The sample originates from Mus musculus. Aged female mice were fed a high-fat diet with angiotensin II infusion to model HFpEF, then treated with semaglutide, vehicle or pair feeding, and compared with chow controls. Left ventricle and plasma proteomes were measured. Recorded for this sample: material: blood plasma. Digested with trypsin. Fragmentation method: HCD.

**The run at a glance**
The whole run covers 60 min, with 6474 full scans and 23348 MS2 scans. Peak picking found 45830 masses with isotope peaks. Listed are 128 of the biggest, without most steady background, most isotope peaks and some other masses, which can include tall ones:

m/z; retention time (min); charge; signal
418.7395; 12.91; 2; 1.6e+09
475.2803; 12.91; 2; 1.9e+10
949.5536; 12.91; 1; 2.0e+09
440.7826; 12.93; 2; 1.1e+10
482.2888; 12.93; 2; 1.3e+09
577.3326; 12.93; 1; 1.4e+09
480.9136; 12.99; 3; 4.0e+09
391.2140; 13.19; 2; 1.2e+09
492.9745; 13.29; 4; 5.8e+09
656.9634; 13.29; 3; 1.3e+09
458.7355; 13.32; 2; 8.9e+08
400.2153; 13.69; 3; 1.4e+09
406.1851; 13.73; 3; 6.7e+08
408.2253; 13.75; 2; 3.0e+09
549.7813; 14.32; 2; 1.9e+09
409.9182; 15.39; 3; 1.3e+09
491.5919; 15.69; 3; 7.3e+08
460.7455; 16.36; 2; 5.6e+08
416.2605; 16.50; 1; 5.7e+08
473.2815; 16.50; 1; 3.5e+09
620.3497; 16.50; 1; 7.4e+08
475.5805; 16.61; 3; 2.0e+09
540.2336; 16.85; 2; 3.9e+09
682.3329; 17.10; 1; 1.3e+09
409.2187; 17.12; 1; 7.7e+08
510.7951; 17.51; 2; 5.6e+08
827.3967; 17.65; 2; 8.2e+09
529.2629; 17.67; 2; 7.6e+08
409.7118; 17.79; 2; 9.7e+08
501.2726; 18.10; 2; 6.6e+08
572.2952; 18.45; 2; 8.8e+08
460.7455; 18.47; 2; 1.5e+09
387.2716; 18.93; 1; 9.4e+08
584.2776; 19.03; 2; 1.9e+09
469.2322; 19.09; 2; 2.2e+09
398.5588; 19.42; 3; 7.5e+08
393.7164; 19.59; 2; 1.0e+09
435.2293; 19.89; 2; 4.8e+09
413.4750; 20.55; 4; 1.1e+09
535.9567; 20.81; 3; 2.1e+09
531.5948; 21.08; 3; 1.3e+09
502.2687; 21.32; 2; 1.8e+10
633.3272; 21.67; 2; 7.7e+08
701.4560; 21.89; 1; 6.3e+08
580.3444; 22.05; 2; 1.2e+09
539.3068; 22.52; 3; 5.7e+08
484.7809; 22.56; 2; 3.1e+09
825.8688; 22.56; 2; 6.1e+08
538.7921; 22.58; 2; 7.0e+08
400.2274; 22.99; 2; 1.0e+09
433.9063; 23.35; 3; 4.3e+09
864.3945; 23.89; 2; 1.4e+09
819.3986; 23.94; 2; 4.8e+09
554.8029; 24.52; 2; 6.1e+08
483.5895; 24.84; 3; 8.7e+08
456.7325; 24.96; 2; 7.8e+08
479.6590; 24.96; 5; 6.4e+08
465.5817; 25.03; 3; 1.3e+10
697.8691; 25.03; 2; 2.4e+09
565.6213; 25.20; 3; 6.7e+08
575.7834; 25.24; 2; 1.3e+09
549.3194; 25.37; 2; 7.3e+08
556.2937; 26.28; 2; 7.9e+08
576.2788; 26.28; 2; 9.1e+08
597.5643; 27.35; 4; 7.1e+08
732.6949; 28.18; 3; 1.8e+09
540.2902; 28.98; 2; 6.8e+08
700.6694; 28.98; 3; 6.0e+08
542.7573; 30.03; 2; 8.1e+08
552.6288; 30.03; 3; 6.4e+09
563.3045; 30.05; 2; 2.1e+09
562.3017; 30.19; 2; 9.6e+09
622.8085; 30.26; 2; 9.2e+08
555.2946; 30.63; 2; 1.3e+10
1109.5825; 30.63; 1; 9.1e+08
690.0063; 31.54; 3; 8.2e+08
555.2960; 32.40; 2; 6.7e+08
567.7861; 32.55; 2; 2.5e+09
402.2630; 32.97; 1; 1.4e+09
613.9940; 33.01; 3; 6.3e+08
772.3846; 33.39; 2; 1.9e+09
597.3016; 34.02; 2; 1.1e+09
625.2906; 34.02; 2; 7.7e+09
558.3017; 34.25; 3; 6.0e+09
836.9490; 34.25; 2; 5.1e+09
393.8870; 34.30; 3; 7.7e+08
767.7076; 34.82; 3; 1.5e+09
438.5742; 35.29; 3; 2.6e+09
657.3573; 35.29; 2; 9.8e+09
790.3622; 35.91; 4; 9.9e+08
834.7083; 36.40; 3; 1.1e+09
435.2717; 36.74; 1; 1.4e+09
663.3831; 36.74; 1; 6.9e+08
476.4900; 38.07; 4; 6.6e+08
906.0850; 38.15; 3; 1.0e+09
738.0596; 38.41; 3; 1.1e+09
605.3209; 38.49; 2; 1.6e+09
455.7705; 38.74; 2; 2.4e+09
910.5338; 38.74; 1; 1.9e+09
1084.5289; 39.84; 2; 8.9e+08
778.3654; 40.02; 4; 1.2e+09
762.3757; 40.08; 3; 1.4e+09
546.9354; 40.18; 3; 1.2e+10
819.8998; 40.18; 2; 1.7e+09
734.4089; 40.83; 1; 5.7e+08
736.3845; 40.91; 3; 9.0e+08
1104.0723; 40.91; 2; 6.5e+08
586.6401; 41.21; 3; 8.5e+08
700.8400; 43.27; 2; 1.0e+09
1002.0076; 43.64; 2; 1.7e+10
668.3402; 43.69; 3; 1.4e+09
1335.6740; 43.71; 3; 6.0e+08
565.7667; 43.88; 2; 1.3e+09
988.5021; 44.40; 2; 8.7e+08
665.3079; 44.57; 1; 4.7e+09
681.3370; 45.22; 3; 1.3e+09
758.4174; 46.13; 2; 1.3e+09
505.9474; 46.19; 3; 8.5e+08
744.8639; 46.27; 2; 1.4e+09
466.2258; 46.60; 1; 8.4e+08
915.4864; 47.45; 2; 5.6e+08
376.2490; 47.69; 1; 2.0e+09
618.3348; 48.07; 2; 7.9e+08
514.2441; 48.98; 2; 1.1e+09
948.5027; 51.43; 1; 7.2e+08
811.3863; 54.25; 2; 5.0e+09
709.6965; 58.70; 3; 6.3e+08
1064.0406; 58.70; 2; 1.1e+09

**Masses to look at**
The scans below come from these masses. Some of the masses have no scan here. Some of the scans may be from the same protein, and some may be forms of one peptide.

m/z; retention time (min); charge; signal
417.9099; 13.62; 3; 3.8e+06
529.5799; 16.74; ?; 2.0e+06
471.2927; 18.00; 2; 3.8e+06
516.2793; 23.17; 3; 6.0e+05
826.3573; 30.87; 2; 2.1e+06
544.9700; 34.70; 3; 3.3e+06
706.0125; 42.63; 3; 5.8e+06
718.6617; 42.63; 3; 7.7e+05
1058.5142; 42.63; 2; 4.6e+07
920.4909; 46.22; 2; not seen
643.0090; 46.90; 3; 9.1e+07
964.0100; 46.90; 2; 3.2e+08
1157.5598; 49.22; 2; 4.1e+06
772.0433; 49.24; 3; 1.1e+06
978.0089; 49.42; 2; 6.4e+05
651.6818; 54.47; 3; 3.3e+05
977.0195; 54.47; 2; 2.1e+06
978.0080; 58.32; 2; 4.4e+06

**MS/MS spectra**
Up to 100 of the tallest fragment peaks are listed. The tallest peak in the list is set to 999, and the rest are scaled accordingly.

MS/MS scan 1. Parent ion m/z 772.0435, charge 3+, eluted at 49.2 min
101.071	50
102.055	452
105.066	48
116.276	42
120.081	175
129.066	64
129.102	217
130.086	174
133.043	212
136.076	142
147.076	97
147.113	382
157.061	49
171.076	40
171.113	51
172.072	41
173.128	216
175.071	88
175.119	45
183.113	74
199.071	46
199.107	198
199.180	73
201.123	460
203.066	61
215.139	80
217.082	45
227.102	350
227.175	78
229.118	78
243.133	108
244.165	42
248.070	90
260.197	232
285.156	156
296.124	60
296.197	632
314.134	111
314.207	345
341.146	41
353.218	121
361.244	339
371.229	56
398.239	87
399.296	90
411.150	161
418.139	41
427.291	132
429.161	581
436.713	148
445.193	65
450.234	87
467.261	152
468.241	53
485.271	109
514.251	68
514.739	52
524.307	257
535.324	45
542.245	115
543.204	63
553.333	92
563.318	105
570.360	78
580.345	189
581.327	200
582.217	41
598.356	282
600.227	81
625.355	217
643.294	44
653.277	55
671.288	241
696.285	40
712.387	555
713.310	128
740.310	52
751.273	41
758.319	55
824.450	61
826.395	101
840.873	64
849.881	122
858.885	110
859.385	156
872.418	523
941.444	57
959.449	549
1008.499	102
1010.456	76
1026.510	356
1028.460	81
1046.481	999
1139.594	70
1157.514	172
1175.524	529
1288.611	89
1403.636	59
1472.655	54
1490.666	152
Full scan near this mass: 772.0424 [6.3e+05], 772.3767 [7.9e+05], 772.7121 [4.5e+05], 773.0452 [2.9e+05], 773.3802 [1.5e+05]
Proposed peptides: {"ISILGNPESDLESSC[Carbamidomethyl]STYTLK": "99%"}
Source protein: Adhesion G protein-coupled receptor F5 (Adgrf5, G5E8Q8)
Peaks accounted for: y1 (147.113), y2 (260.197), y3 (361.244), y4 (524.307), y5 (625.355), y6 (712.387), y7 (872.418), y7^2+ (436.713), y8 (959.449), y9 (1046.481), y10 (1175.524), y11 (1288.611), y12 (1403.636), y13 (1490.666), y15^2+ (858.885), b2 (201.123), b3 (314.207), b4 (427.291), b6 (598.356), b8 (824.450), b10 (1026.510), b11 (1139.594), y1-H2O (129.102), y1-NH3 (130.086), y8-H2O (941.444), y9-H2O^2+ (514.739), y10-H2O (1157.514), y13-H2O (1472.655), y15-H2O^2+ (849.881), b2-H2O (183.113), b3-H2O (296.197), b6-H2O (580.345), b6-NH3 (581.327), b10-H2O (1008.499), a2 (173.128), a4 (399.296), a6 (570.360), int. SS-CO (147.076), int. SS-H2O (157.061), int. LG (171.113), int. GN (172.072), int. SS (175.071), int. ES-H2O (199.071), int. PE-CO (199.107), int. IL-CO (199.180), int. SD (203.066), int. TL (215.139), int. ES (217.082), int. PE (227.102), int. IL (227.175), int. DL (229.118), int. LE (243.133), int. SC[Carbamidomethyl] (248.070), int. LGN (285.156), int. PES-H2O (296.124), int. PES (314.134), int. NPE (341.146), int. SILG (371.229), int. ILGN (398.239), int. PESD (429.161), int. ESDL (445.193), int. PESDL (542.245), int. PESDLE (671.288), immonium E (102.055), immonium C(cam) (133.043), immonium Y (136.076), y15^2+ isotope (859.385)

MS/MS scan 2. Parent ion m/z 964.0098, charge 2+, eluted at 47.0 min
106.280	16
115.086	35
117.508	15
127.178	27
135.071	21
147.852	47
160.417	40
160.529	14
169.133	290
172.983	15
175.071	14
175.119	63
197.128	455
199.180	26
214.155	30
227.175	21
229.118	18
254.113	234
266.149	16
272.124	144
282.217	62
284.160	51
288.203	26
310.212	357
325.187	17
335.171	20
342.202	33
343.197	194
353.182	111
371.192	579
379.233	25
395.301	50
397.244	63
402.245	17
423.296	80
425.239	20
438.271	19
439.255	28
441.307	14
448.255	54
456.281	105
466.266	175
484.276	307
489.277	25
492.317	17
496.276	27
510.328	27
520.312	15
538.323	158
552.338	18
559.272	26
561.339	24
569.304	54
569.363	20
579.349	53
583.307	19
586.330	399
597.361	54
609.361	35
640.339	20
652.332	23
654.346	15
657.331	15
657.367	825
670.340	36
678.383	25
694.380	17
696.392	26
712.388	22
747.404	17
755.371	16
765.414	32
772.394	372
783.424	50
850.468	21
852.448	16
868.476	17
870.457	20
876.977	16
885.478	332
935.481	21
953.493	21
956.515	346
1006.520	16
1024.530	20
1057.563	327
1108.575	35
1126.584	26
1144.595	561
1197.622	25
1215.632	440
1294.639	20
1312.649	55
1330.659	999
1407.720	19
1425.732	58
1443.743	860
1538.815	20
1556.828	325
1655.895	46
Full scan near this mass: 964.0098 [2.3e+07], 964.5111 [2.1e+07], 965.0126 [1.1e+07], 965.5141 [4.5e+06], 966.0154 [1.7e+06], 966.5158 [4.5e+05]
Proposed peptides: {"SSPVIIDASTAIDAPSNLR": "99%"}
Source protein: Fibronectin (Fn1, P11276)
Peaks accounted for: y1 (175.119), y2 (288.203), y3 (402.245), y4 (489.277), y5 (586.330), y6 (657.367), y7 (772.394), y8 (885.478), y9 (956.515), y10 (1057.563), y11 (1144.595), y12 (1215.632), y13 (1330.659), y14 (1443.743), y15 (1556.828), y16 (1655.895), y17^2+ (876.977), b2 (175.071), b3 (272.124), b4 (371.192), b5 (484.276), b6 (597.361), b7 (712.388), b8 (783.424), b9 (870.457), y5-NH3 (569.304), y6-NH3 (640.339), y7-NH3 (755.371), y11-H2O (1126.584), y12-H2O (1197.622), y13-H2O (1312.649), y14-H2O (1425.732), y15-H2O (1538.815), b3-H2O (254.113), b4-H2O (353.182), b5-H2O (466.266), b6-H2O (579.349), b7-H2O (694.380), b8-H2O (765.414), b9-H2O (852.448), b10-H2O (953.493), b11-H2O (1024.530), a4 (343.197), a5 (456.281), a6 (569.363), int. PV-CO (169.133), int. PV (197.128), int. II-CO (199.180), int. II (227.175), int. ID (229.118), int. SPV-H2O (266.149), int. SPV (284.160), int. PVI (310.212), int. IID (342.202), int. SPVI (397.244), int. PVII (423.296), int. PVIID (538.323), int. PVIIDA (609.361)

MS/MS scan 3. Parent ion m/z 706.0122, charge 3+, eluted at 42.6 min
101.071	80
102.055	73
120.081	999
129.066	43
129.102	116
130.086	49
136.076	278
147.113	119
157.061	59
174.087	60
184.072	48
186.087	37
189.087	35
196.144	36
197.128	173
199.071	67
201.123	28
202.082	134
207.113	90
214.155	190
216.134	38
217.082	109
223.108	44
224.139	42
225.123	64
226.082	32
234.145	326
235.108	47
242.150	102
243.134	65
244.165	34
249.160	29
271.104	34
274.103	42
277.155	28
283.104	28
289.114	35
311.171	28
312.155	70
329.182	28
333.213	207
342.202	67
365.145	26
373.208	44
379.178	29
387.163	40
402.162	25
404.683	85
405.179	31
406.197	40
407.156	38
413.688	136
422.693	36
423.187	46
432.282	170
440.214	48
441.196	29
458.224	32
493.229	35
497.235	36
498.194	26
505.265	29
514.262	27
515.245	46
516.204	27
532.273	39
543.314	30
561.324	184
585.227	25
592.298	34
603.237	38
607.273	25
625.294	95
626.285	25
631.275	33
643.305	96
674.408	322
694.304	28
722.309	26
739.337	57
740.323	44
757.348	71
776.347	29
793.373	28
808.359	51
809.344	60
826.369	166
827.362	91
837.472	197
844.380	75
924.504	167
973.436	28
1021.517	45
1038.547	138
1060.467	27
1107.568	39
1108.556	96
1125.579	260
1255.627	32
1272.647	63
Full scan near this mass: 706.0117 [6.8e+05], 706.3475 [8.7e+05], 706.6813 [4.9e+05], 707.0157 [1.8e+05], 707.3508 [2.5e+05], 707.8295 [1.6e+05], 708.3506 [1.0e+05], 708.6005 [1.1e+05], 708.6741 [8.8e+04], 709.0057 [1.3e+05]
Proposed peptides: {"QLSEGQNSFSNSYLEVVSK": "99%"}
Source protein: Expressed sequence AI182371 (AI182371, A2AS37)
Peaks accounted for: y1 (147.113), y2 (234.145), y3 (333.213), y4 (432.282), y5 (561.324), y6 (674.408), y7 (837.472), y8 (924.504), y9 (1038.547), y10 (1125.579), y11 (1272.647), b2 (242.150), b3 (329.182), b4 (458.224), b5 (515.245), b6 (643.305), b7 (757.348), b8 (844.380), y1-H2O (129.102), y1-NH3 (130.086), y2-H2O (216.134), y5-H2O (543.314), y9-NH3 (1021.517), y10-H2O (1107.568), y10-NH3 (1108.556), y11-NH3 (1255.627), b2-H2O (224.139), b2-NH3 (225.123), b3-H2O (311.171), b3-NH3 (312.155), b4-H2O (440.214), b4-NH3 (441.196), b5-H2O (497.235), b6-H2O (625.294), b7-H2O (739.337), b7-NH3 (740.323), b8-H2O (826.369), b9-H2O (973.436), b10-H2O (1060.467), a1 (101.071), a2 (214.155), int. NS-CO (174.087), int. NS-H2O (184.072), int. GQ (186.087), int. SE-CO (189.087), int. SE-H2O (199.071), int. LS (201.123), int. NS (202.082), int. SF-CO (207.113), int. SE (217.082), int. SF (235.108), int. LE (243.134), int. YL-CO (249.160), int. SNS-H2O (271.104), int. SEG (274.103), int. YL (277.155), int. SNS (289.114), int. LEV (342.202), int. NSY (365.145), int. GQNS (387.163), int. SEGQ (402.162), int. YLE (406.197), int. SYLE (493.229), int. YLEV (505.265), immonium E (102.055), immonium F (120.081), immonium Y (136.076)

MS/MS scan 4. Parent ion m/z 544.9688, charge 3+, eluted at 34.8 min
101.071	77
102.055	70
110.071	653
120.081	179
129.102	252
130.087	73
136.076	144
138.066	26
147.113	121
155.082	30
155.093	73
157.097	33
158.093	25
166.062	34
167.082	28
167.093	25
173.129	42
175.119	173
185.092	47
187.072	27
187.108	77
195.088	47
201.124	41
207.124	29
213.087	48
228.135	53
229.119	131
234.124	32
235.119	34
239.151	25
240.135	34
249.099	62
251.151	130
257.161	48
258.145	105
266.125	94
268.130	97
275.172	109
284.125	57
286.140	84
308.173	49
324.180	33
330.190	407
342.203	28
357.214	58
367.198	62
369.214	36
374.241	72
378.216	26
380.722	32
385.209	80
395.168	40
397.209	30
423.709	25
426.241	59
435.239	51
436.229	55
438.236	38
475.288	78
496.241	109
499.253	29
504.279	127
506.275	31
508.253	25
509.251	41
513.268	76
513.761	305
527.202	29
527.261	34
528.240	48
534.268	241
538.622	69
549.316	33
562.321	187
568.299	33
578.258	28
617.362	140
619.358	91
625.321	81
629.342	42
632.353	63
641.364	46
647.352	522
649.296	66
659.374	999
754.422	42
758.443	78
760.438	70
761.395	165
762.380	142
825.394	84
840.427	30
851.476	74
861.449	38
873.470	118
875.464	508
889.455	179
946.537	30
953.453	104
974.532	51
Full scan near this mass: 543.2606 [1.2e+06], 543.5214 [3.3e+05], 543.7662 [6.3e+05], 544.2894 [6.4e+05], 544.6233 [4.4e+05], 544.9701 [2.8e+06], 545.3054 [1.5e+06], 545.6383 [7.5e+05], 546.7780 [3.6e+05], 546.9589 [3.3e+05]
Proposed peptides: {"LHGPEILDVPSTVQK": "99%"}
Source protein: Fibronectin (Fn1, P11276)
Peaks accounted for: y1 (147.113), y2 (275.172), y3 (374.241), y4 (475.288), y5 (562.321), y6 (659.374), y6^2+ (330.190), y7 (758.443), y8 (873.470), b2 (251.151), b3 (308.173), b5 (534.268), b6 (647.352), b6^2+ (324.180), b7 (760.438), b7^2+ (380.722), b8 (875.464), b8^2+ (438.236), b9 (974.532), y1-H2O (129.102), y1-NH3 (130.087), y2-H2O (257.161), y2-NH3 (258.145), y3-NH3 (357.214), y6-H2O (641.364), b6-H2O (629.342), a5 (506.275), a6 (619.358), a9 (946.537), int. GP (155.082), int. PS-CO (157.097), int. PS-H2O (167.082), int. HG-CO (167.093), int. TV-CO (173.129), int. PS (185.092), int. HG (195.088), int. TV (201.124), int. VQ (228.135), int. LD (229.119), int. PST-H2O (268.130), int. GPE (284.125), int. PST (286.140), int. ILD (342.203), int. VPST (385.209), int. GPEI (397.209), int. PSTVQ (513.268), int. PEILD (568.299), immonium Q (101.071), immonium E (102.055), immonium H (110.071)

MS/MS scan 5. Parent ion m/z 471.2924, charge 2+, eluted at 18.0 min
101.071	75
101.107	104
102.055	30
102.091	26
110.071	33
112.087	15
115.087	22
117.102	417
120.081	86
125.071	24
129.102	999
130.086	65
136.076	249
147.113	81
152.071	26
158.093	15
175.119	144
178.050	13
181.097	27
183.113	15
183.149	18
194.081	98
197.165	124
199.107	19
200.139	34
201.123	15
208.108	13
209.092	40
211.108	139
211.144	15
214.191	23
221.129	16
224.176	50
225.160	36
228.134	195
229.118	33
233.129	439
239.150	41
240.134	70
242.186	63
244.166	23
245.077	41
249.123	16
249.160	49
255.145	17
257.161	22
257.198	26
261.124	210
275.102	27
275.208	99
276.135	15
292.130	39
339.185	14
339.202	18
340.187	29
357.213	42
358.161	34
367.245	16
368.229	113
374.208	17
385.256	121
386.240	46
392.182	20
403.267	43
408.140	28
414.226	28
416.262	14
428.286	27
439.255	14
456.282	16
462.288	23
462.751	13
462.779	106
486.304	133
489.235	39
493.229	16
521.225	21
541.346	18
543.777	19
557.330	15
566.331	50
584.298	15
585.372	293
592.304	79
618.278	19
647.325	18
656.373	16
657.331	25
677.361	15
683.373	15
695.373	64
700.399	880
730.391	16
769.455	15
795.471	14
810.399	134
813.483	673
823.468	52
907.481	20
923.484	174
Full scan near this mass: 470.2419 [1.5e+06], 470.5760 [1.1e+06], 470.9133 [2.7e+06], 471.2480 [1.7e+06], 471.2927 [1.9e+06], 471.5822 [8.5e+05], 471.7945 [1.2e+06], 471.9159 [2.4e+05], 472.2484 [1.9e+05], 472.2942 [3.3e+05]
Proposed peptides: {"KLDVTPIR": "99%"}
Source protein: Adhesion G protein-coupled receptor F5 (Adgrf5, G5E8Q8)
Peaks accounted for: y1 (175.119), y3 (385.256), y4 (486.304), y5 (585.372), y6 (700.399), y7 (813.483), b2 (242.186), b3 (357.213), b4 (456.282), b5 (557.330), y1-NH3 (158.093), y3-H2O (367.245), y3-NH3 (368.229), y6-NH3 (683.373), y7-H2O (795.471), b2-H2O (224.176), b2-NH3 (225.160), b3-H2O (339.202), b3-NH3 (340.187), b4-NH3 (439.255), a1 (101.107), a2 (214.191), a4 (428.286), p-H2O^2+ (462.288), p-NH3^2+ (462.779), immonium R-NH3 (112.087)

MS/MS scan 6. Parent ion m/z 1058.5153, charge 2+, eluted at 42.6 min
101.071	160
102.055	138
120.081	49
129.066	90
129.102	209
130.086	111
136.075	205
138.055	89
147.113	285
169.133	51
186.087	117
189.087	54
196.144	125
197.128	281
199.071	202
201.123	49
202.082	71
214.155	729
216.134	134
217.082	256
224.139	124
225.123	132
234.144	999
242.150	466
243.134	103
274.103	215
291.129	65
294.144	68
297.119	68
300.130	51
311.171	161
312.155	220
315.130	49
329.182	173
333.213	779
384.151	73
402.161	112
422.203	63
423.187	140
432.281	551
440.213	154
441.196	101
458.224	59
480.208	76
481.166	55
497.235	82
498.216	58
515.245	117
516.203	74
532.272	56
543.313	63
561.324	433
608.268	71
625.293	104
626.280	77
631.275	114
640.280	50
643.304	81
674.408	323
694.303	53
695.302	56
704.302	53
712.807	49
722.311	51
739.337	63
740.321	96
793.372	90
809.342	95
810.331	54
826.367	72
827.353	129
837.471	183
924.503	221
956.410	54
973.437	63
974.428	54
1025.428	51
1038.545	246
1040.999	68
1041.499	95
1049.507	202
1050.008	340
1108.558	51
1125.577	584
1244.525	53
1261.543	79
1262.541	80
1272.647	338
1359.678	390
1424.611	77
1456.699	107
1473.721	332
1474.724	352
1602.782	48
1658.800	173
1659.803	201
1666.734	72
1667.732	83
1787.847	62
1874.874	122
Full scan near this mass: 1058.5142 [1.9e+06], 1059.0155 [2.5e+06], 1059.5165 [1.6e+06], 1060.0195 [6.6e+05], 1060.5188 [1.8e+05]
Same neutral mass as scan 3, in a different charge state and at about the same time. The peaks in common include that scan's y4, y5, y6, y7, y8, y9, y10 and y11.
Proposed peptides: {"QLSEGQNSFSNSYLEVVSK": "99%"}
Source protein: Expressed sequence AI182371 (AI182371, A2AS37)
Peaks accounted for: y1 (147.113), y2 (234.144), y3 (333.213), y4 (432.281), y5 (561.324), y6 (674.408), y7 (837.471), y8 (924.503), y9 (1038.545), y10 (1125.577), y11 (1272.647), y12 (1359.678), y13 (1473.721), y15 (1658.800), y16 (1787.847), y17 (1874.874), b2 (242.150), b3 (329.182), b4 (458.224), b5 (515.245), b6 (643.304), y1-H2O (129.102), y1-NH3 (130.086), y2-H2O (216.134), y5-H2O (543.313), y10-NH3 (1108.558), y13-NH3 (1456.699), b2-H2O (224.139), b2-NH3 (225.123), b3-H2O (311.171), b3-NH3 (312.155), b4-H2O (440.213), b4-NH3 (441.196), b5-H2O (497.235), b5-NH3 (498.216), b6-H2O (625.293), b6-NH3 (626.280), b7-H2O (739.337), b7-NH3 (740.321), b8-H2O (826.367), b8-NH3 (827.353), b9-H2O (973.437), b9-NH3 (974.428), b12-H2O (1261.543), b13-H2O (1424.611), b15-H2O (1666.734), a1 (101.071), a2 (214.155), p-H2O^2+ (1049.507), p-NH3^2+ (1050.008), int. GQ (186.087), int. SE-CO (189.087), int. SE-H2O (199.071), int. LS (201.123), int. NS (202.082), int. SE (217.082), int. LE (243.134), int. SEG (274.103), int. EGQ-H2O (297.119), int. GQN (300.130), int. EGQ (315.130), int. SEGQ (402.161), immonium E (102.055), immonium F (120.081), immonium Y (136.075), b12-H2O isotope (1262.541), y13 isotope (1474.724), y15 isotope (1659.803), b15-H2O isotope (1667.732)

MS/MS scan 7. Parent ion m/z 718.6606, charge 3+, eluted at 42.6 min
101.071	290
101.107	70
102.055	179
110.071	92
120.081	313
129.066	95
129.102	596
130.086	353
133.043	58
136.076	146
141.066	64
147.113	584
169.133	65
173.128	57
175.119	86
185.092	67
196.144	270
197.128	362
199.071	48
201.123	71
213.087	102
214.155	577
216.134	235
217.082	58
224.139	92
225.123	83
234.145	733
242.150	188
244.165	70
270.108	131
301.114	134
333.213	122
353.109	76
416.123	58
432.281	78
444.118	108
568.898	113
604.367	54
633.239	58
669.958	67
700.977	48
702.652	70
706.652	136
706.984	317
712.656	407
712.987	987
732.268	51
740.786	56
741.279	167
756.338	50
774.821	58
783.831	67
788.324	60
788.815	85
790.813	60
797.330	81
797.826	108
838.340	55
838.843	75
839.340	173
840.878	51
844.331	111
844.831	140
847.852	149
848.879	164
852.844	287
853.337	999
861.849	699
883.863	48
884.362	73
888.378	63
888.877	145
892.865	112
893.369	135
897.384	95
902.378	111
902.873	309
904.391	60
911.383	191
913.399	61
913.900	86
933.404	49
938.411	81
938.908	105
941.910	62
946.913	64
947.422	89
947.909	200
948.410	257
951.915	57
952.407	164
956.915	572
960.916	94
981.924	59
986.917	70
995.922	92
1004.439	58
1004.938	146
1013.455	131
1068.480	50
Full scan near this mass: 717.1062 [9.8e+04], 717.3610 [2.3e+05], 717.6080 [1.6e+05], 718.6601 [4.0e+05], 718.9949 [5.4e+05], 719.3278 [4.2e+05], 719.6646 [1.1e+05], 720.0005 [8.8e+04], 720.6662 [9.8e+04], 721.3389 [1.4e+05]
Proposed peptides: no reliable match

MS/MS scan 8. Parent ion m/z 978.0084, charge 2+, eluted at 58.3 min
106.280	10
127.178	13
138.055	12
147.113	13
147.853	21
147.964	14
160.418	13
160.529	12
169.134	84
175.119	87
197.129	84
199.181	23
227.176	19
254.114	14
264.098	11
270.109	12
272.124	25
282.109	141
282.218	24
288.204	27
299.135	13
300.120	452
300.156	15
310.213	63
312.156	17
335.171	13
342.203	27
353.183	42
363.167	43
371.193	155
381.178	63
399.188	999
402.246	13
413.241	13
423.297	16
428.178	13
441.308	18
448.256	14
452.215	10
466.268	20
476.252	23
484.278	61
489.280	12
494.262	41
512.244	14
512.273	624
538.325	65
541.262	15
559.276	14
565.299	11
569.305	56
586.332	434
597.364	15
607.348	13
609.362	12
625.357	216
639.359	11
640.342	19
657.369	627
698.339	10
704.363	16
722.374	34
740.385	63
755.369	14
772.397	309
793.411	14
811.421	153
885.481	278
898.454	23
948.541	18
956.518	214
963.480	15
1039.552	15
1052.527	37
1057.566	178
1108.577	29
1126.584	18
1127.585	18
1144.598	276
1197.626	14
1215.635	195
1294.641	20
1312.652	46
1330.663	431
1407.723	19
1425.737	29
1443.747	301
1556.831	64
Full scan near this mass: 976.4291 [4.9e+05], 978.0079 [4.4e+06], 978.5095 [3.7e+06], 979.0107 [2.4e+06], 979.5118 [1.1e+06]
Compared with scan 2, this peptide measures about 28.00 Da heavier. Shared peaks include scan 2's y8, y9, y10, y11, y12, y13, y14 and y15. Shifted by that mass: scan 2's b3 to 300.120, b4 to 399.188, b5 to 512.273, b6 to 625.357, b7 to 740.385.
Proposed peptides: {"[Formyl]-SSPVIIDASTAIDAPSNLR": "80%"}
Source protein: Fibronectin (Fn1, P11276), if the peptide is right
Peaks accounted for: y1 (175.119), y2 (288.204), y3 (402.246), y4 (489.280), y5 (586.332), y6 (657.369), y7 (772.397), y8 (885.481), y9 (956.518), y10 (1057.566), y11 (1144.598), y12 (1215.635), y13 (1330.663), y14 (1443.747), y14^2+ (722.374), y15 (1556.831), b3 (300.120), b4 (399.188), b5 (512.273), b6 (625.357), b7 (740.385), b8 (811.421), b9 (898.454), y5-NH3 (569.305), y6-H2O (639.359), y6-NH3 (640.342), y7-NH3 (755.369), y10-H2O (1039.552), y11-H2O (1126.584), y12-H2O (1197.626), y13-H2O (1312.652), y14-H2O (1425.737), b3-H2O (282.109), b4-H2O (381.178), b5-H2O (494.262), b6-H2O (607.348), b8-H2O (793.411), b11-H2O (1052.527), a3 (272.124), a4 (371.193), a5 (484.278), a6 (597.364), int. PV-CO (169.134), int. PV (197.129), int. II-CO (199.181), int. II (227.176), int. PSN (299.135), int. IDA (300.156), int. PVI (310.213), int. IID (342.203), int. IIDA (413.241), int. PVII (423.297), int. PVIID (538.325), int. PVIIDA (609.362), y11-H2O isotope (1127.585)

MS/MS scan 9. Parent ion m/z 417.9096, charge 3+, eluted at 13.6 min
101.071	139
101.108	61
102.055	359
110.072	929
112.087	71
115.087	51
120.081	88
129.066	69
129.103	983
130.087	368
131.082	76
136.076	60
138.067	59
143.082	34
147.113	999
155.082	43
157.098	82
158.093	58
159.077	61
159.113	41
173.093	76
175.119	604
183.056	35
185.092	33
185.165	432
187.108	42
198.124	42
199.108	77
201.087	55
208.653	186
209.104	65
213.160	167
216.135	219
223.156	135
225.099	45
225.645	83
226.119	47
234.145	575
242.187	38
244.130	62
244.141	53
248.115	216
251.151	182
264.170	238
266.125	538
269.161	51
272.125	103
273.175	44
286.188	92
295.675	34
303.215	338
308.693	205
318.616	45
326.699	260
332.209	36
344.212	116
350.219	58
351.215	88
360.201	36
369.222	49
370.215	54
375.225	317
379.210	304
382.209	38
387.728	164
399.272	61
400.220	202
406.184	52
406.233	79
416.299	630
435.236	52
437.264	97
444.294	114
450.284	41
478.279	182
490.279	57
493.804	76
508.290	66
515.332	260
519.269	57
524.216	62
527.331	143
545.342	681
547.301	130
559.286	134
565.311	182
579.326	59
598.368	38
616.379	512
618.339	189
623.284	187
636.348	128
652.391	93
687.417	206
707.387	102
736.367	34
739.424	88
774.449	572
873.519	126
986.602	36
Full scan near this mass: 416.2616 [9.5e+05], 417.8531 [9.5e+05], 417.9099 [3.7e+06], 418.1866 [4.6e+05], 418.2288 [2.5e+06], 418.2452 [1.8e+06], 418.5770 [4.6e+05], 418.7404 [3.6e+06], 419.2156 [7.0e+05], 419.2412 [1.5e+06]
Proposed peptides: {"GAHLVSAAELKR": "99%"}
Source protein: Sushi domain containing 5 (Susd5, G3UW60)
Peaks accounted for: y1 (175.119), y2 (303.215), y3 (416.299), y3^2+ (208.653), y4 (545.342), y4^2+ (273.175), y5 (616.379), y5^2+ (308.693), y6 (687.417), y6^2+ (344.212), y7 (774.449), y7^2+ (387.728), y8 (873.519), y8^2+ (437.264), y9 (986.602), y9^2+ (493.804), y10^3+ (375.225), b2 (129.066), b3 (266.125), b4 (379.210), b5 (478.279), b6 (565.311), b7 (636.348), b8 (707.387), y1-NH3 (158.093), y2-NH3 (286.188), y3-NH3 (399.272), y4-H2O (527.331), y4-H2O^2+ (264.170), y5-H2O (598.368), b3-H2O (248.115), b6-H2O (547.301), b7-H2O (618.339), a2 (101.071), a4 (351.215), a5 (450.284), int. AA-CO (115.087), int. SA-CO (131.082), int. AA (143.082), int. SA (159.077), int. VS-CO (159.113), int. AE-CO (173.093), int. LV-CO (185.165), int. VS (187.108), int. AE (201.087), int. AH (209.104), int. LV (213.160), int. HL-CO (223.156), int. LK (242.187), int. HL (251.151), int. AAE (272.125), int. HLV (350.219), immonium K (101.108), immonium E (102.055), immonium H (110.072), immonium R-NH3 (112.087)

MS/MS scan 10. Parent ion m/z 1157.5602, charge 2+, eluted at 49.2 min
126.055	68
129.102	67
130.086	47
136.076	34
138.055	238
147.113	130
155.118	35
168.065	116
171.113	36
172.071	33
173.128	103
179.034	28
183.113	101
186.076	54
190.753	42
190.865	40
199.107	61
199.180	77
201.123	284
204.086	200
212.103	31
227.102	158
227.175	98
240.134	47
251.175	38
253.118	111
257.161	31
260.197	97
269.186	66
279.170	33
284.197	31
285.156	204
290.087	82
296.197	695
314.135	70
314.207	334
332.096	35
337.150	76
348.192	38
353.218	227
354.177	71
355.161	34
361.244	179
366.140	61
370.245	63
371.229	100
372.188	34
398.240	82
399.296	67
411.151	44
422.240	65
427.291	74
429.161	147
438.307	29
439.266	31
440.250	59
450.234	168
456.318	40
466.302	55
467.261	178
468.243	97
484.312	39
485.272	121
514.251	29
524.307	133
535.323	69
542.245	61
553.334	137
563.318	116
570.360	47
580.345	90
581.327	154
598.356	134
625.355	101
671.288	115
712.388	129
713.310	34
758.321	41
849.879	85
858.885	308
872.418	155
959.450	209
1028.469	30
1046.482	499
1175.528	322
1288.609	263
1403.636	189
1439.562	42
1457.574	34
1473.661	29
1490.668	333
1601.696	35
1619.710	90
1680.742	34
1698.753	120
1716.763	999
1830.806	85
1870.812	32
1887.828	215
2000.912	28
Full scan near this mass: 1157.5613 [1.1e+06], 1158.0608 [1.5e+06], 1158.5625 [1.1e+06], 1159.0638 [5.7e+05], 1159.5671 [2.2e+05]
The same neutral mass as scan 1, in a different charge state and at about the same time. The peaks in common include that scan's y7, y8, y9, y10, y11, y12, y13 and y15^2+.
Proposed peptides: {"ISILGNPESDLESSC[Carbamidomethyl]STYTLK": "99%"}
Source protein: Adhesion G protein-coupled receptor F5 (Adgrf5, G5E8Q8)
Peaks accounted for: y1 (147.113), y2 (260.197), y3 (361.244), y4 (524.307), y5 (625.355), y6 (712.388), y7 (872.418), y8 (959.450), y9 (1046.482), y10 (1175.528), y11 (1288.609), y12 (1403.636), y13 (1490.668), y14 (1619.710), y15 (1716.763), y15^2+ (858.885), y16 (1830.806), y17 (1887.828), y18 (2000.912), b2 (201.123), b3 (314.207), b4 (427.291), b5 (484.312), b6 (598.356), y1-H2O (129.102), y1-NH3 (130.086), y9-H2O (1028.469), y14-H2O (1601.696), y15-H2O (1698.753), y15-H2O^2+ (849.879), y17-NH3 (1870.812), b2-H2O (183.113), b3-H2O (296.197), b5-H2O (466.302), b6-H2O (580.345), b6-NH3 (581.327), a2 (173.128), a4 (399.296), a5 (456.318), a6 (570.360), int. LG (171.113), int. GN (172.071), int. PE-CO (199.107), int. IL-CO (199.180), int. NP (212.103), int. PE (227.102), int. IL (227.175), int. ILG (284.197), int. LGN (285.156), int. PES (314.135), int. SILG (371.229), int. ILGN (398.240), int. PESD (429.161), int. PESDL (542.245), int. PESDLE (671.288), immonium Y (136.076)

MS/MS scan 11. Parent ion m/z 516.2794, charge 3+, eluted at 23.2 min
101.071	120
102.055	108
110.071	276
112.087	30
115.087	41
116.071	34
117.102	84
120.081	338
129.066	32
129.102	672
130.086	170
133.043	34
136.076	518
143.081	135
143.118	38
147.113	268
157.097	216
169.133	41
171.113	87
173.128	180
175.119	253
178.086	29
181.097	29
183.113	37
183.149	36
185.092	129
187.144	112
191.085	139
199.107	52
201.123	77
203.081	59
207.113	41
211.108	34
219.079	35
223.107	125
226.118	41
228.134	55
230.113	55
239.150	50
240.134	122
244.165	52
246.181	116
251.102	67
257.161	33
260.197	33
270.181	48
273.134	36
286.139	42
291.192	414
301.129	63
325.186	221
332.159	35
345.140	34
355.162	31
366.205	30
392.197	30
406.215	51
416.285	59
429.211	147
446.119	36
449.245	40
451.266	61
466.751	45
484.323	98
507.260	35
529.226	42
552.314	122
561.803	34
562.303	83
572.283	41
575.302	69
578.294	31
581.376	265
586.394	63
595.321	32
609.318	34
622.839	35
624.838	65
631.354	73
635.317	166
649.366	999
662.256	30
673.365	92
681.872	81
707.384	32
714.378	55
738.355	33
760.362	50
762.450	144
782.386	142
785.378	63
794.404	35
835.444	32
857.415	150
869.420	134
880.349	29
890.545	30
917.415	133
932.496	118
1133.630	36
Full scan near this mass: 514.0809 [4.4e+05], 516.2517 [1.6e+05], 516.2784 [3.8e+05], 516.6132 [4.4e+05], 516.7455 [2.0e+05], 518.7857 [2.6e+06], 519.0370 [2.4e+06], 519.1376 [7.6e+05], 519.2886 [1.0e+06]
Proposed peptides: {"SPTQDQKLPTYLR": "99%"}
Source protein: Adhesion G protein-coupled receptor F5 (Adgrf5, G5E8Q8)
Peaks accounted for: y1 (175.119), y3 (451.266), y4 (552.314), y5 (649.366), y5^2+ (325.186), y6 (762.450), y7 (890.545), y9 (1133.630), y10^2+ (631.354), y11^2+ (681.872), b2 (185.092), b3 (286.139), b5 (529.226), b7 (785.378), y10-NH3^2+ (622.839), y11-NH3^2+ (673.365), a2 (157.097), int. TQD (345.140), immonium Q (101.071), immonium R-NH3 (112.087), immonium Y (136.076)

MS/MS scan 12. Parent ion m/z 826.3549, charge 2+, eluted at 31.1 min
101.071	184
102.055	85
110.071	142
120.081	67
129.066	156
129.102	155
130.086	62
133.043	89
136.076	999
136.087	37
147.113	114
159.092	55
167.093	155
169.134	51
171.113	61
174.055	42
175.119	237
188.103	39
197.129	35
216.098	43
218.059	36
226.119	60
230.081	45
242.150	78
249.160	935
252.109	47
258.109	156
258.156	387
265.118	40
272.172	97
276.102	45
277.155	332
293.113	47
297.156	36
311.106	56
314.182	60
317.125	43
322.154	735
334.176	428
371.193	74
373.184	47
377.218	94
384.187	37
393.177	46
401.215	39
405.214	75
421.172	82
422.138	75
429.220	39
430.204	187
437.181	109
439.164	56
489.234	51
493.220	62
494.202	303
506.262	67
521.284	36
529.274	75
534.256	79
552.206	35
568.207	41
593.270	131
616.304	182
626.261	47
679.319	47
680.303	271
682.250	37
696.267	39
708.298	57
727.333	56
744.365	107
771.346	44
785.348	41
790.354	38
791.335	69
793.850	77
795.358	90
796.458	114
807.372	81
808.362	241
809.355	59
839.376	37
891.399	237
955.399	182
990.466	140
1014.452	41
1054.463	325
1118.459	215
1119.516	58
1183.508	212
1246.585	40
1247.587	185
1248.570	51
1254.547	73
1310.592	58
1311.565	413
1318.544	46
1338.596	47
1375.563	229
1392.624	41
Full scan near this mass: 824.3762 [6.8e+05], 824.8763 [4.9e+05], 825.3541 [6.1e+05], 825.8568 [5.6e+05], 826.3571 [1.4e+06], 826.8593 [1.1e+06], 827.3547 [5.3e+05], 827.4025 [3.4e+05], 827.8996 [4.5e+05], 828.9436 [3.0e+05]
Proposed peptides: unknown

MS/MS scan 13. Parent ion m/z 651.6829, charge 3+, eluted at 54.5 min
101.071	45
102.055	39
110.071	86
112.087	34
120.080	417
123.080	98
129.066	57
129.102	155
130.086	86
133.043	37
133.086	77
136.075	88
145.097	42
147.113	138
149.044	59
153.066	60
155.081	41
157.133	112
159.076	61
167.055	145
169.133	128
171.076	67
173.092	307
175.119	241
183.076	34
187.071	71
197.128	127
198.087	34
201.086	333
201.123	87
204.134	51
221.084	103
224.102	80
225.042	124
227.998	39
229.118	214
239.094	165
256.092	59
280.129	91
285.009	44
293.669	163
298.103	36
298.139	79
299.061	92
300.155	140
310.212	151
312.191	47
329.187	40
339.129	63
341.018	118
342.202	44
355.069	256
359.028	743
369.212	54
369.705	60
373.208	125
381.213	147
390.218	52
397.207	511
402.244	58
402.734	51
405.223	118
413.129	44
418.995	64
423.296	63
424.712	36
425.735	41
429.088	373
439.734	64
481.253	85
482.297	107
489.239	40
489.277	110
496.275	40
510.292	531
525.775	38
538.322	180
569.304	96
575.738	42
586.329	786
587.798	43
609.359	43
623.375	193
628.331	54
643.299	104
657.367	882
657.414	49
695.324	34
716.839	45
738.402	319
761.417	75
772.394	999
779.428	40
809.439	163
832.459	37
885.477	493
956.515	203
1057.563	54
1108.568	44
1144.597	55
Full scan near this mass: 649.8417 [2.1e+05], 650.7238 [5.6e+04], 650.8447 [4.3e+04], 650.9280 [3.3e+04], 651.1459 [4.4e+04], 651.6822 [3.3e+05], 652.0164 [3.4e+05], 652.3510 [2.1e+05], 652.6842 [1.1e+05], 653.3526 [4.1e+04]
Against scan 2, the neutral mass is about 26.02 Da heavier. The peaks in common include scan 2's y4, y5, y6, y7, y8, y9, y10 and y11. Shifted by that mass: scan 2's b2 to 201.086, b3 to 298.139, b4 to 397.207, b5 to 510.292, b6 to 623.375.
Proposed peptides: {"[Delta:H(2)C(2)]-SSPVIIDASTAIDAPSNLR": "85%"}
Source protein: Fibronectin (Fn1, P11276)
Peaks accounted for: y1 (175.119), y3 (402.244), y4 (489.277), y5 (586.329), y5^2+ (293.669), y6 (657.367), y6^2+ (329.187), y7 (772.394), y8 (885.477), y9 (956.515), y10 (1057.563), y11 (1144.597), b2 (201.086), b3 (298.139), b4 (397.207), b5 (510.292), b6 (623.375), b7 (738.402), b8 (809.439), y5-NH3 (569.304), b2-H2O (183.076), b3-H2O (280.129), a2 (173.092), a4 (369.212), a5 (482.297), int. AS (159.076), int. PV-CO (169.133), int. DA (187.071), int. PV (197.128), int. ID-CO (201.123), int. ID (229.118), int. IDA (300.155), int. PVI (310.212), int. IID (342.202), int. STAI (373.208), int. PVII (423.296), int. PVIID (538.322), int. PVIIDA (609.359), immonium R-NH3 (112.087)

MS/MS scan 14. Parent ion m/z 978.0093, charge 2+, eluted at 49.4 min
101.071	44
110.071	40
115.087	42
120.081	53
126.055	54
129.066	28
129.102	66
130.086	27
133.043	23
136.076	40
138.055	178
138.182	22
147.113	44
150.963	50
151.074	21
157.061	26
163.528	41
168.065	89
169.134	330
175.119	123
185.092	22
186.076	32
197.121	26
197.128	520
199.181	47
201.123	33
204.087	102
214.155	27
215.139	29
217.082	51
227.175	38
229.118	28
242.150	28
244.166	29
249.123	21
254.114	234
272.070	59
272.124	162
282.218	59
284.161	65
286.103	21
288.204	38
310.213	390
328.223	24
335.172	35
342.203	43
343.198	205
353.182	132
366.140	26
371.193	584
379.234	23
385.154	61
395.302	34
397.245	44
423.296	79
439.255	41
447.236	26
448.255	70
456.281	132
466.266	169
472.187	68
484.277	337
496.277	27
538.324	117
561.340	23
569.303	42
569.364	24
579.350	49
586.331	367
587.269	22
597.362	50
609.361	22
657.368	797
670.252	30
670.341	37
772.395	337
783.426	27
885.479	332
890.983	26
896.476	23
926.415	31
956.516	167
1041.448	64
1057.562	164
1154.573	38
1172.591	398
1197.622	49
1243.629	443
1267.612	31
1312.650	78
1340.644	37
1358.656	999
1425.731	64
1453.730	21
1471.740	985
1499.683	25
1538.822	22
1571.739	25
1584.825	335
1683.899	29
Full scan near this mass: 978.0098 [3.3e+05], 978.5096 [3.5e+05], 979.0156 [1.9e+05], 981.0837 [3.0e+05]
Compared with scan 2, the neutral mass is about 28.00 Da heavier. The peaks in common include scan 2's y1, y2, y5, y6, y7, y8, y9 and y10. Shifted by that mass: scan 2's y11 to 1172.591, y12 to 1243.629, y13 to 1358.656, y14 to 1471.740, y15 to 1584.825.
Proposed peptides: {"SSPVIIDAS[Formyl]TAIDAPSNLR": "90%"}
Source protein: Fibronectin (Fn1, P11276)
Peaks accounted for: y1 (175.119), y2 (288.204), y5 (586.331), y6 (657.368), y7 (772.395), y8 (885.479), y9 (956.516), y10 (1057.562), y11 (1172.591), y12 (1243.629), y13 (1358.656), y14 (1471.740), y15 (1584.825), y16 (1683.899), y17^2+ (890.983), b3 (272.124), b4 (371.193), b5 (484.277), b6 (597.362), b8 (783.426), y5-NH3 (569.303), y11-H2O (1154.573), y13-H2O (1340.644), y14-H2O (1453.730), b2-H2O (157.061), b3-H2O (254.114), b4-H2O (353.182), b5-H2O (466.266), b6-H2O (579.350), a4 (343.198), a5 (456.281), a6 (569.364), int. PV-CO (169.134), int. SP (185.092), int. PV (197.128), int. II-CO (199.181), int. ID-CO (201.123), int. S[Formyl]T (217.082), int. II (227.175), int. ID (229.118), int. SPV (284.161), int. PVI (310.213), int. IID (342.203), int. SPVI (397.245), int. PVII (423.296), int. PVIID (538.324), int. PVIIDA (609.361)

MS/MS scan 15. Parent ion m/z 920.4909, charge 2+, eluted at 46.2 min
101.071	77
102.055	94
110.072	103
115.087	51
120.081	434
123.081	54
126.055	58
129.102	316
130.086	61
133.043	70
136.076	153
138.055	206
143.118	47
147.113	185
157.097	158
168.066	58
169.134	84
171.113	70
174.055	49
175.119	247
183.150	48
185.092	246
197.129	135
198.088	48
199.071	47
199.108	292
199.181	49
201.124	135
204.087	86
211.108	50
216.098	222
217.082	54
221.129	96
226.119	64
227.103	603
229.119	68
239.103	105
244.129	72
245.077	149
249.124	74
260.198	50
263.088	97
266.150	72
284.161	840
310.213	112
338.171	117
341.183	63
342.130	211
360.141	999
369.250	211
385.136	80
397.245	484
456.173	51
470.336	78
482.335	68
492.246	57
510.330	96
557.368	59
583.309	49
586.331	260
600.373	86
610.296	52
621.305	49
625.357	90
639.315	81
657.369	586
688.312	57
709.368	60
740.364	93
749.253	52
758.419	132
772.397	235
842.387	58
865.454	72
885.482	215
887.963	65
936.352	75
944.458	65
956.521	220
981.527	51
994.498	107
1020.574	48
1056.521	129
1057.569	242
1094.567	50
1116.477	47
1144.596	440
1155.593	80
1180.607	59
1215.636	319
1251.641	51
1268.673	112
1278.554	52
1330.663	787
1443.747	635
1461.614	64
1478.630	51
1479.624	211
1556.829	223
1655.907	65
Against scan 2, the neutral mass is about 87.04 Da lighter. The peaks in common include that scan's y9, y10, y11, y12, y13, y14, y15 and y16. Moved by the same mass: scan 2's b3 to 185.092 (b2 here), b4 to 284.161 (b3 here), b5 to 397.245 (b4 here), b6 to 510.330 (b5 here), b7 to 625.357 (b6 here).
Proposed peptides: {"SPVIIDASTAIDAPSNLR": "99%"}
Source protein: Fibronectin (Fn1, P11276)
Peaks accounted for: y1 (175.119), y5 (586.331), y6 (657.369), y7 (772.397), y8 (885.482), y9 (956.521), y10 (1057.569), y11 (1144.596), y12 (1215.636), y13 (1330.663), y14 (1443.747), y15 (1556.829), y16 (1655.907), b2 (185.092), b3 (284.161), b4 (397.245), b5 (510.330), b6 (625.357), b3-H2O (266.150), a2 (157.097), a4 (369.250), a5 (482.335), int. PV-CO (169.134), int. PV (197.129), int. ID-CO (201.124), int. ID (229.119), int. PVI (310.213)

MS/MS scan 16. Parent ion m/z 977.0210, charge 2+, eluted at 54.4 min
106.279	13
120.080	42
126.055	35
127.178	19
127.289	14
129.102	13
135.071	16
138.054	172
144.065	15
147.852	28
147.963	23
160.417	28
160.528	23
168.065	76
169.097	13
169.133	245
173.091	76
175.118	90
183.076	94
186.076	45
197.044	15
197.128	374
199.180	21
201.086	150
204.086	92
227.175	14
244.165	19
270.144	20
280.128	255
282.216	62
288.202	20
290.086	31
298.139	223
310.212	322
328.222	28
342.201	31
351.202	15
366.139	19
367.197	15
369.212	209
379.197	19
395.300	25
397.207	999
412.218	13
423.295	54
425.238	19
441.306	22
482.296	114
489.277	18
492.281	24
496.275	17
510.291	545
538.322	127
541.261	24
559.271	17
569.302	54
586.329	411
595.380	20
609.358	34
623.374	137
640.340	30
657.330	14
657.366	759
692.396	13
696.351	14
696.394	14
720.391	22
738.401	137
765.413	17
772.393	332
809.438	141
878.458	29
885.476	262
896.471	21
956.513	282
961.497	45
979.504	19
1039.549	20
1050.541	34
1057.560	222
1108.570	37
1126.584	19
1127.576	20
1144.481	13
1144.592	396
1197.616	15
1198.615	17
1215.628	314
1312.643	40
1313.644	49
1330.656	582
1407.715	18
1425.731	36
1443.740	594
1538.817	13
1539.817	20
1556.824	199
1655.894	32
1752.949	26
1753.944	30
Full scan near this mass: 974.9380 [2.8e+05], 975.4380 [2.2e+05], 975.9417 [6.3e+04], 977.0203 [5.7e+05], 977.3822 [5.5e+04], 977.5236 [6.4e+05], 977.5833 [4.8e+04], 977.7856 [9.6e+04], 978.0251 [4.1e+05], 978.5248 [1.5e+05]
Same neutral mass as scan 13, in a different charge state and at about the same time. The peaks in common include scan 13's y4, y5, y6, y7, y8, y9, y10 and y11.
Proposed peptides: {"[Delta:H(2)C(2)]-SSPVIIDASTAIDAPSNLR": "90%"}
Source protein: Fibronectin (Fn1, P11276)
Peaks accounted for: y1 (175.118), y2 (288.202), y4 (489.277), y5 (586.329), y6 (657.366), y7 (772.393), y8 (885.476), y9 (956.513), y10 (1057.560), y11 (1144.592), y12 (1215.628), y13 (1330.656), y14 (1443.740), y15 (1556.824), y16 (1655.894), y17 (1752.949), b2 (201.086), b3 (298.139), b4 (397.207), b5 (510.291), b6 (623.374), b7 (738.401), b8 (809.438), b9 (896.471), y5-NH3 (569.302), y6-NH3 (640.340), y10-H2O (1039.549), y11-H2O (1126.584), y11-NH3 (1127.576), y12-H2O (1197.616), y13-H2O (1312.643), y14-H2O (1425.731), y15-H2O (1538.817), b2-H2O (183.076), b3-H2O (280.128), b4-H2O (379.197), b5-H2O (492.281), b7-H2O (720.391), b9-H2O (878.458), b10-H2O (979.504), b11-H2O (1050.541), a2 (173.091), a3 (270.144), a4 (369.212), a5 (482.296), a6 (595.380), int. AP (169.097), int. PV-CO (169.133), int. PV (197.128), int. II-CO (199.180), int. II (227.175), int. PVI (310.212), int. IID (342.201), int. PSNL (412.218), int. PVII (423.295), int. PVIID (538.322), int. PVIIDA (609.358), y12-H2O isotope (1198.615), y13-H2O isotope (1313.644), y15-H2O isotope (1539.817), y17 isotope (1753.944)

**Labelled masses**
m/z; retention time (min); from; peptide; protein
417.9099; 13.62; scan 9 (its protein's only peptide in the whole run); GAHLVSAAELKR; Susd5 (rests on one peptide)
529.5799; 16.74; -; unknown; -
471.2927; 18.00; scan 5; KLDVTPIR; Adgrf5
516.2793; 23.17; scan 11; SPTQDQKLPTYLR; Adgrf5
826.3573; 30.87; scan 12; unknown; -
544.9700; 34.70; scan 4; LHGPEILDVPSTVQK; Fn1
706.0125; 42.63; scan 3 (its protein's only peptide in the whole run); QLSEGQNSFSNSYLEVVSK; Expressed sequence AI182371 (A2AS37) (rests on one peptide)
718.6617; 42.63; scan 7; unknown; -
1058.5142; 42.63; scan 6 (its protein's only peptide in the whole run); QLSEGQNSFSNSYLEVVSK; Expressed sequence AI182371 (A2AS37) (rests on one peptide)
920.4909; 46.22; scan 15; SPVIIDASTAIDAPSNLR; Fn1
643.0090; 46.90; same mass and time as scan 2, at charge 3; SSPVIIDASTAIDAPSNLR; Fn1
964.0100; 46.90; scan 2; SSPVIIDASTAIDAPSNLR; Fn1
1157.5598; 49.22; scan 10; ISILGNPESDLESSC[Carbamidomethyl]STYTLK; Adgrf5
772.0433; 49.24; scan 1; ISILGNPESDLESSC[Carbamidomethyl]STYTLK; Adgrf5
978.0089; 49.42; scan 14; SSPVIIDAS[Formyl]TAIDAPSNLR; Fn1
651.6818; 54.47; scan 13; [Delta:H(2)C(2)]-SSPVIIDASTAIDAPSNLR; Fn1
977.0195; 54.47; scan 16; [Delta:H(2)C(2)]-SSPVIIDASTAIDAPSNLR; Fn1
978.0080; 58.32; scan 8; [Formyl]-SSPVIIDASTAIDAPSNLR (uncertain); Fn1, if the peptide is right

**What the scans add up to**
- Scans 1, 5, 10 and 11: 3 peptides of Adhesion G protein-coupled receptor F5 (Adgrf5, G5E8Q8). These scans cover residues 362-369, 408-428 and 737-749 of its 1348 residues.
- Scans 2, 4, 13, 14, 15 and 16: 3 peptides of Fibronectin (Fn1, P11276). These scans cover residues 1982-2000 and 2095-2109 of its 2477 residues. Scan 8 may belong here too.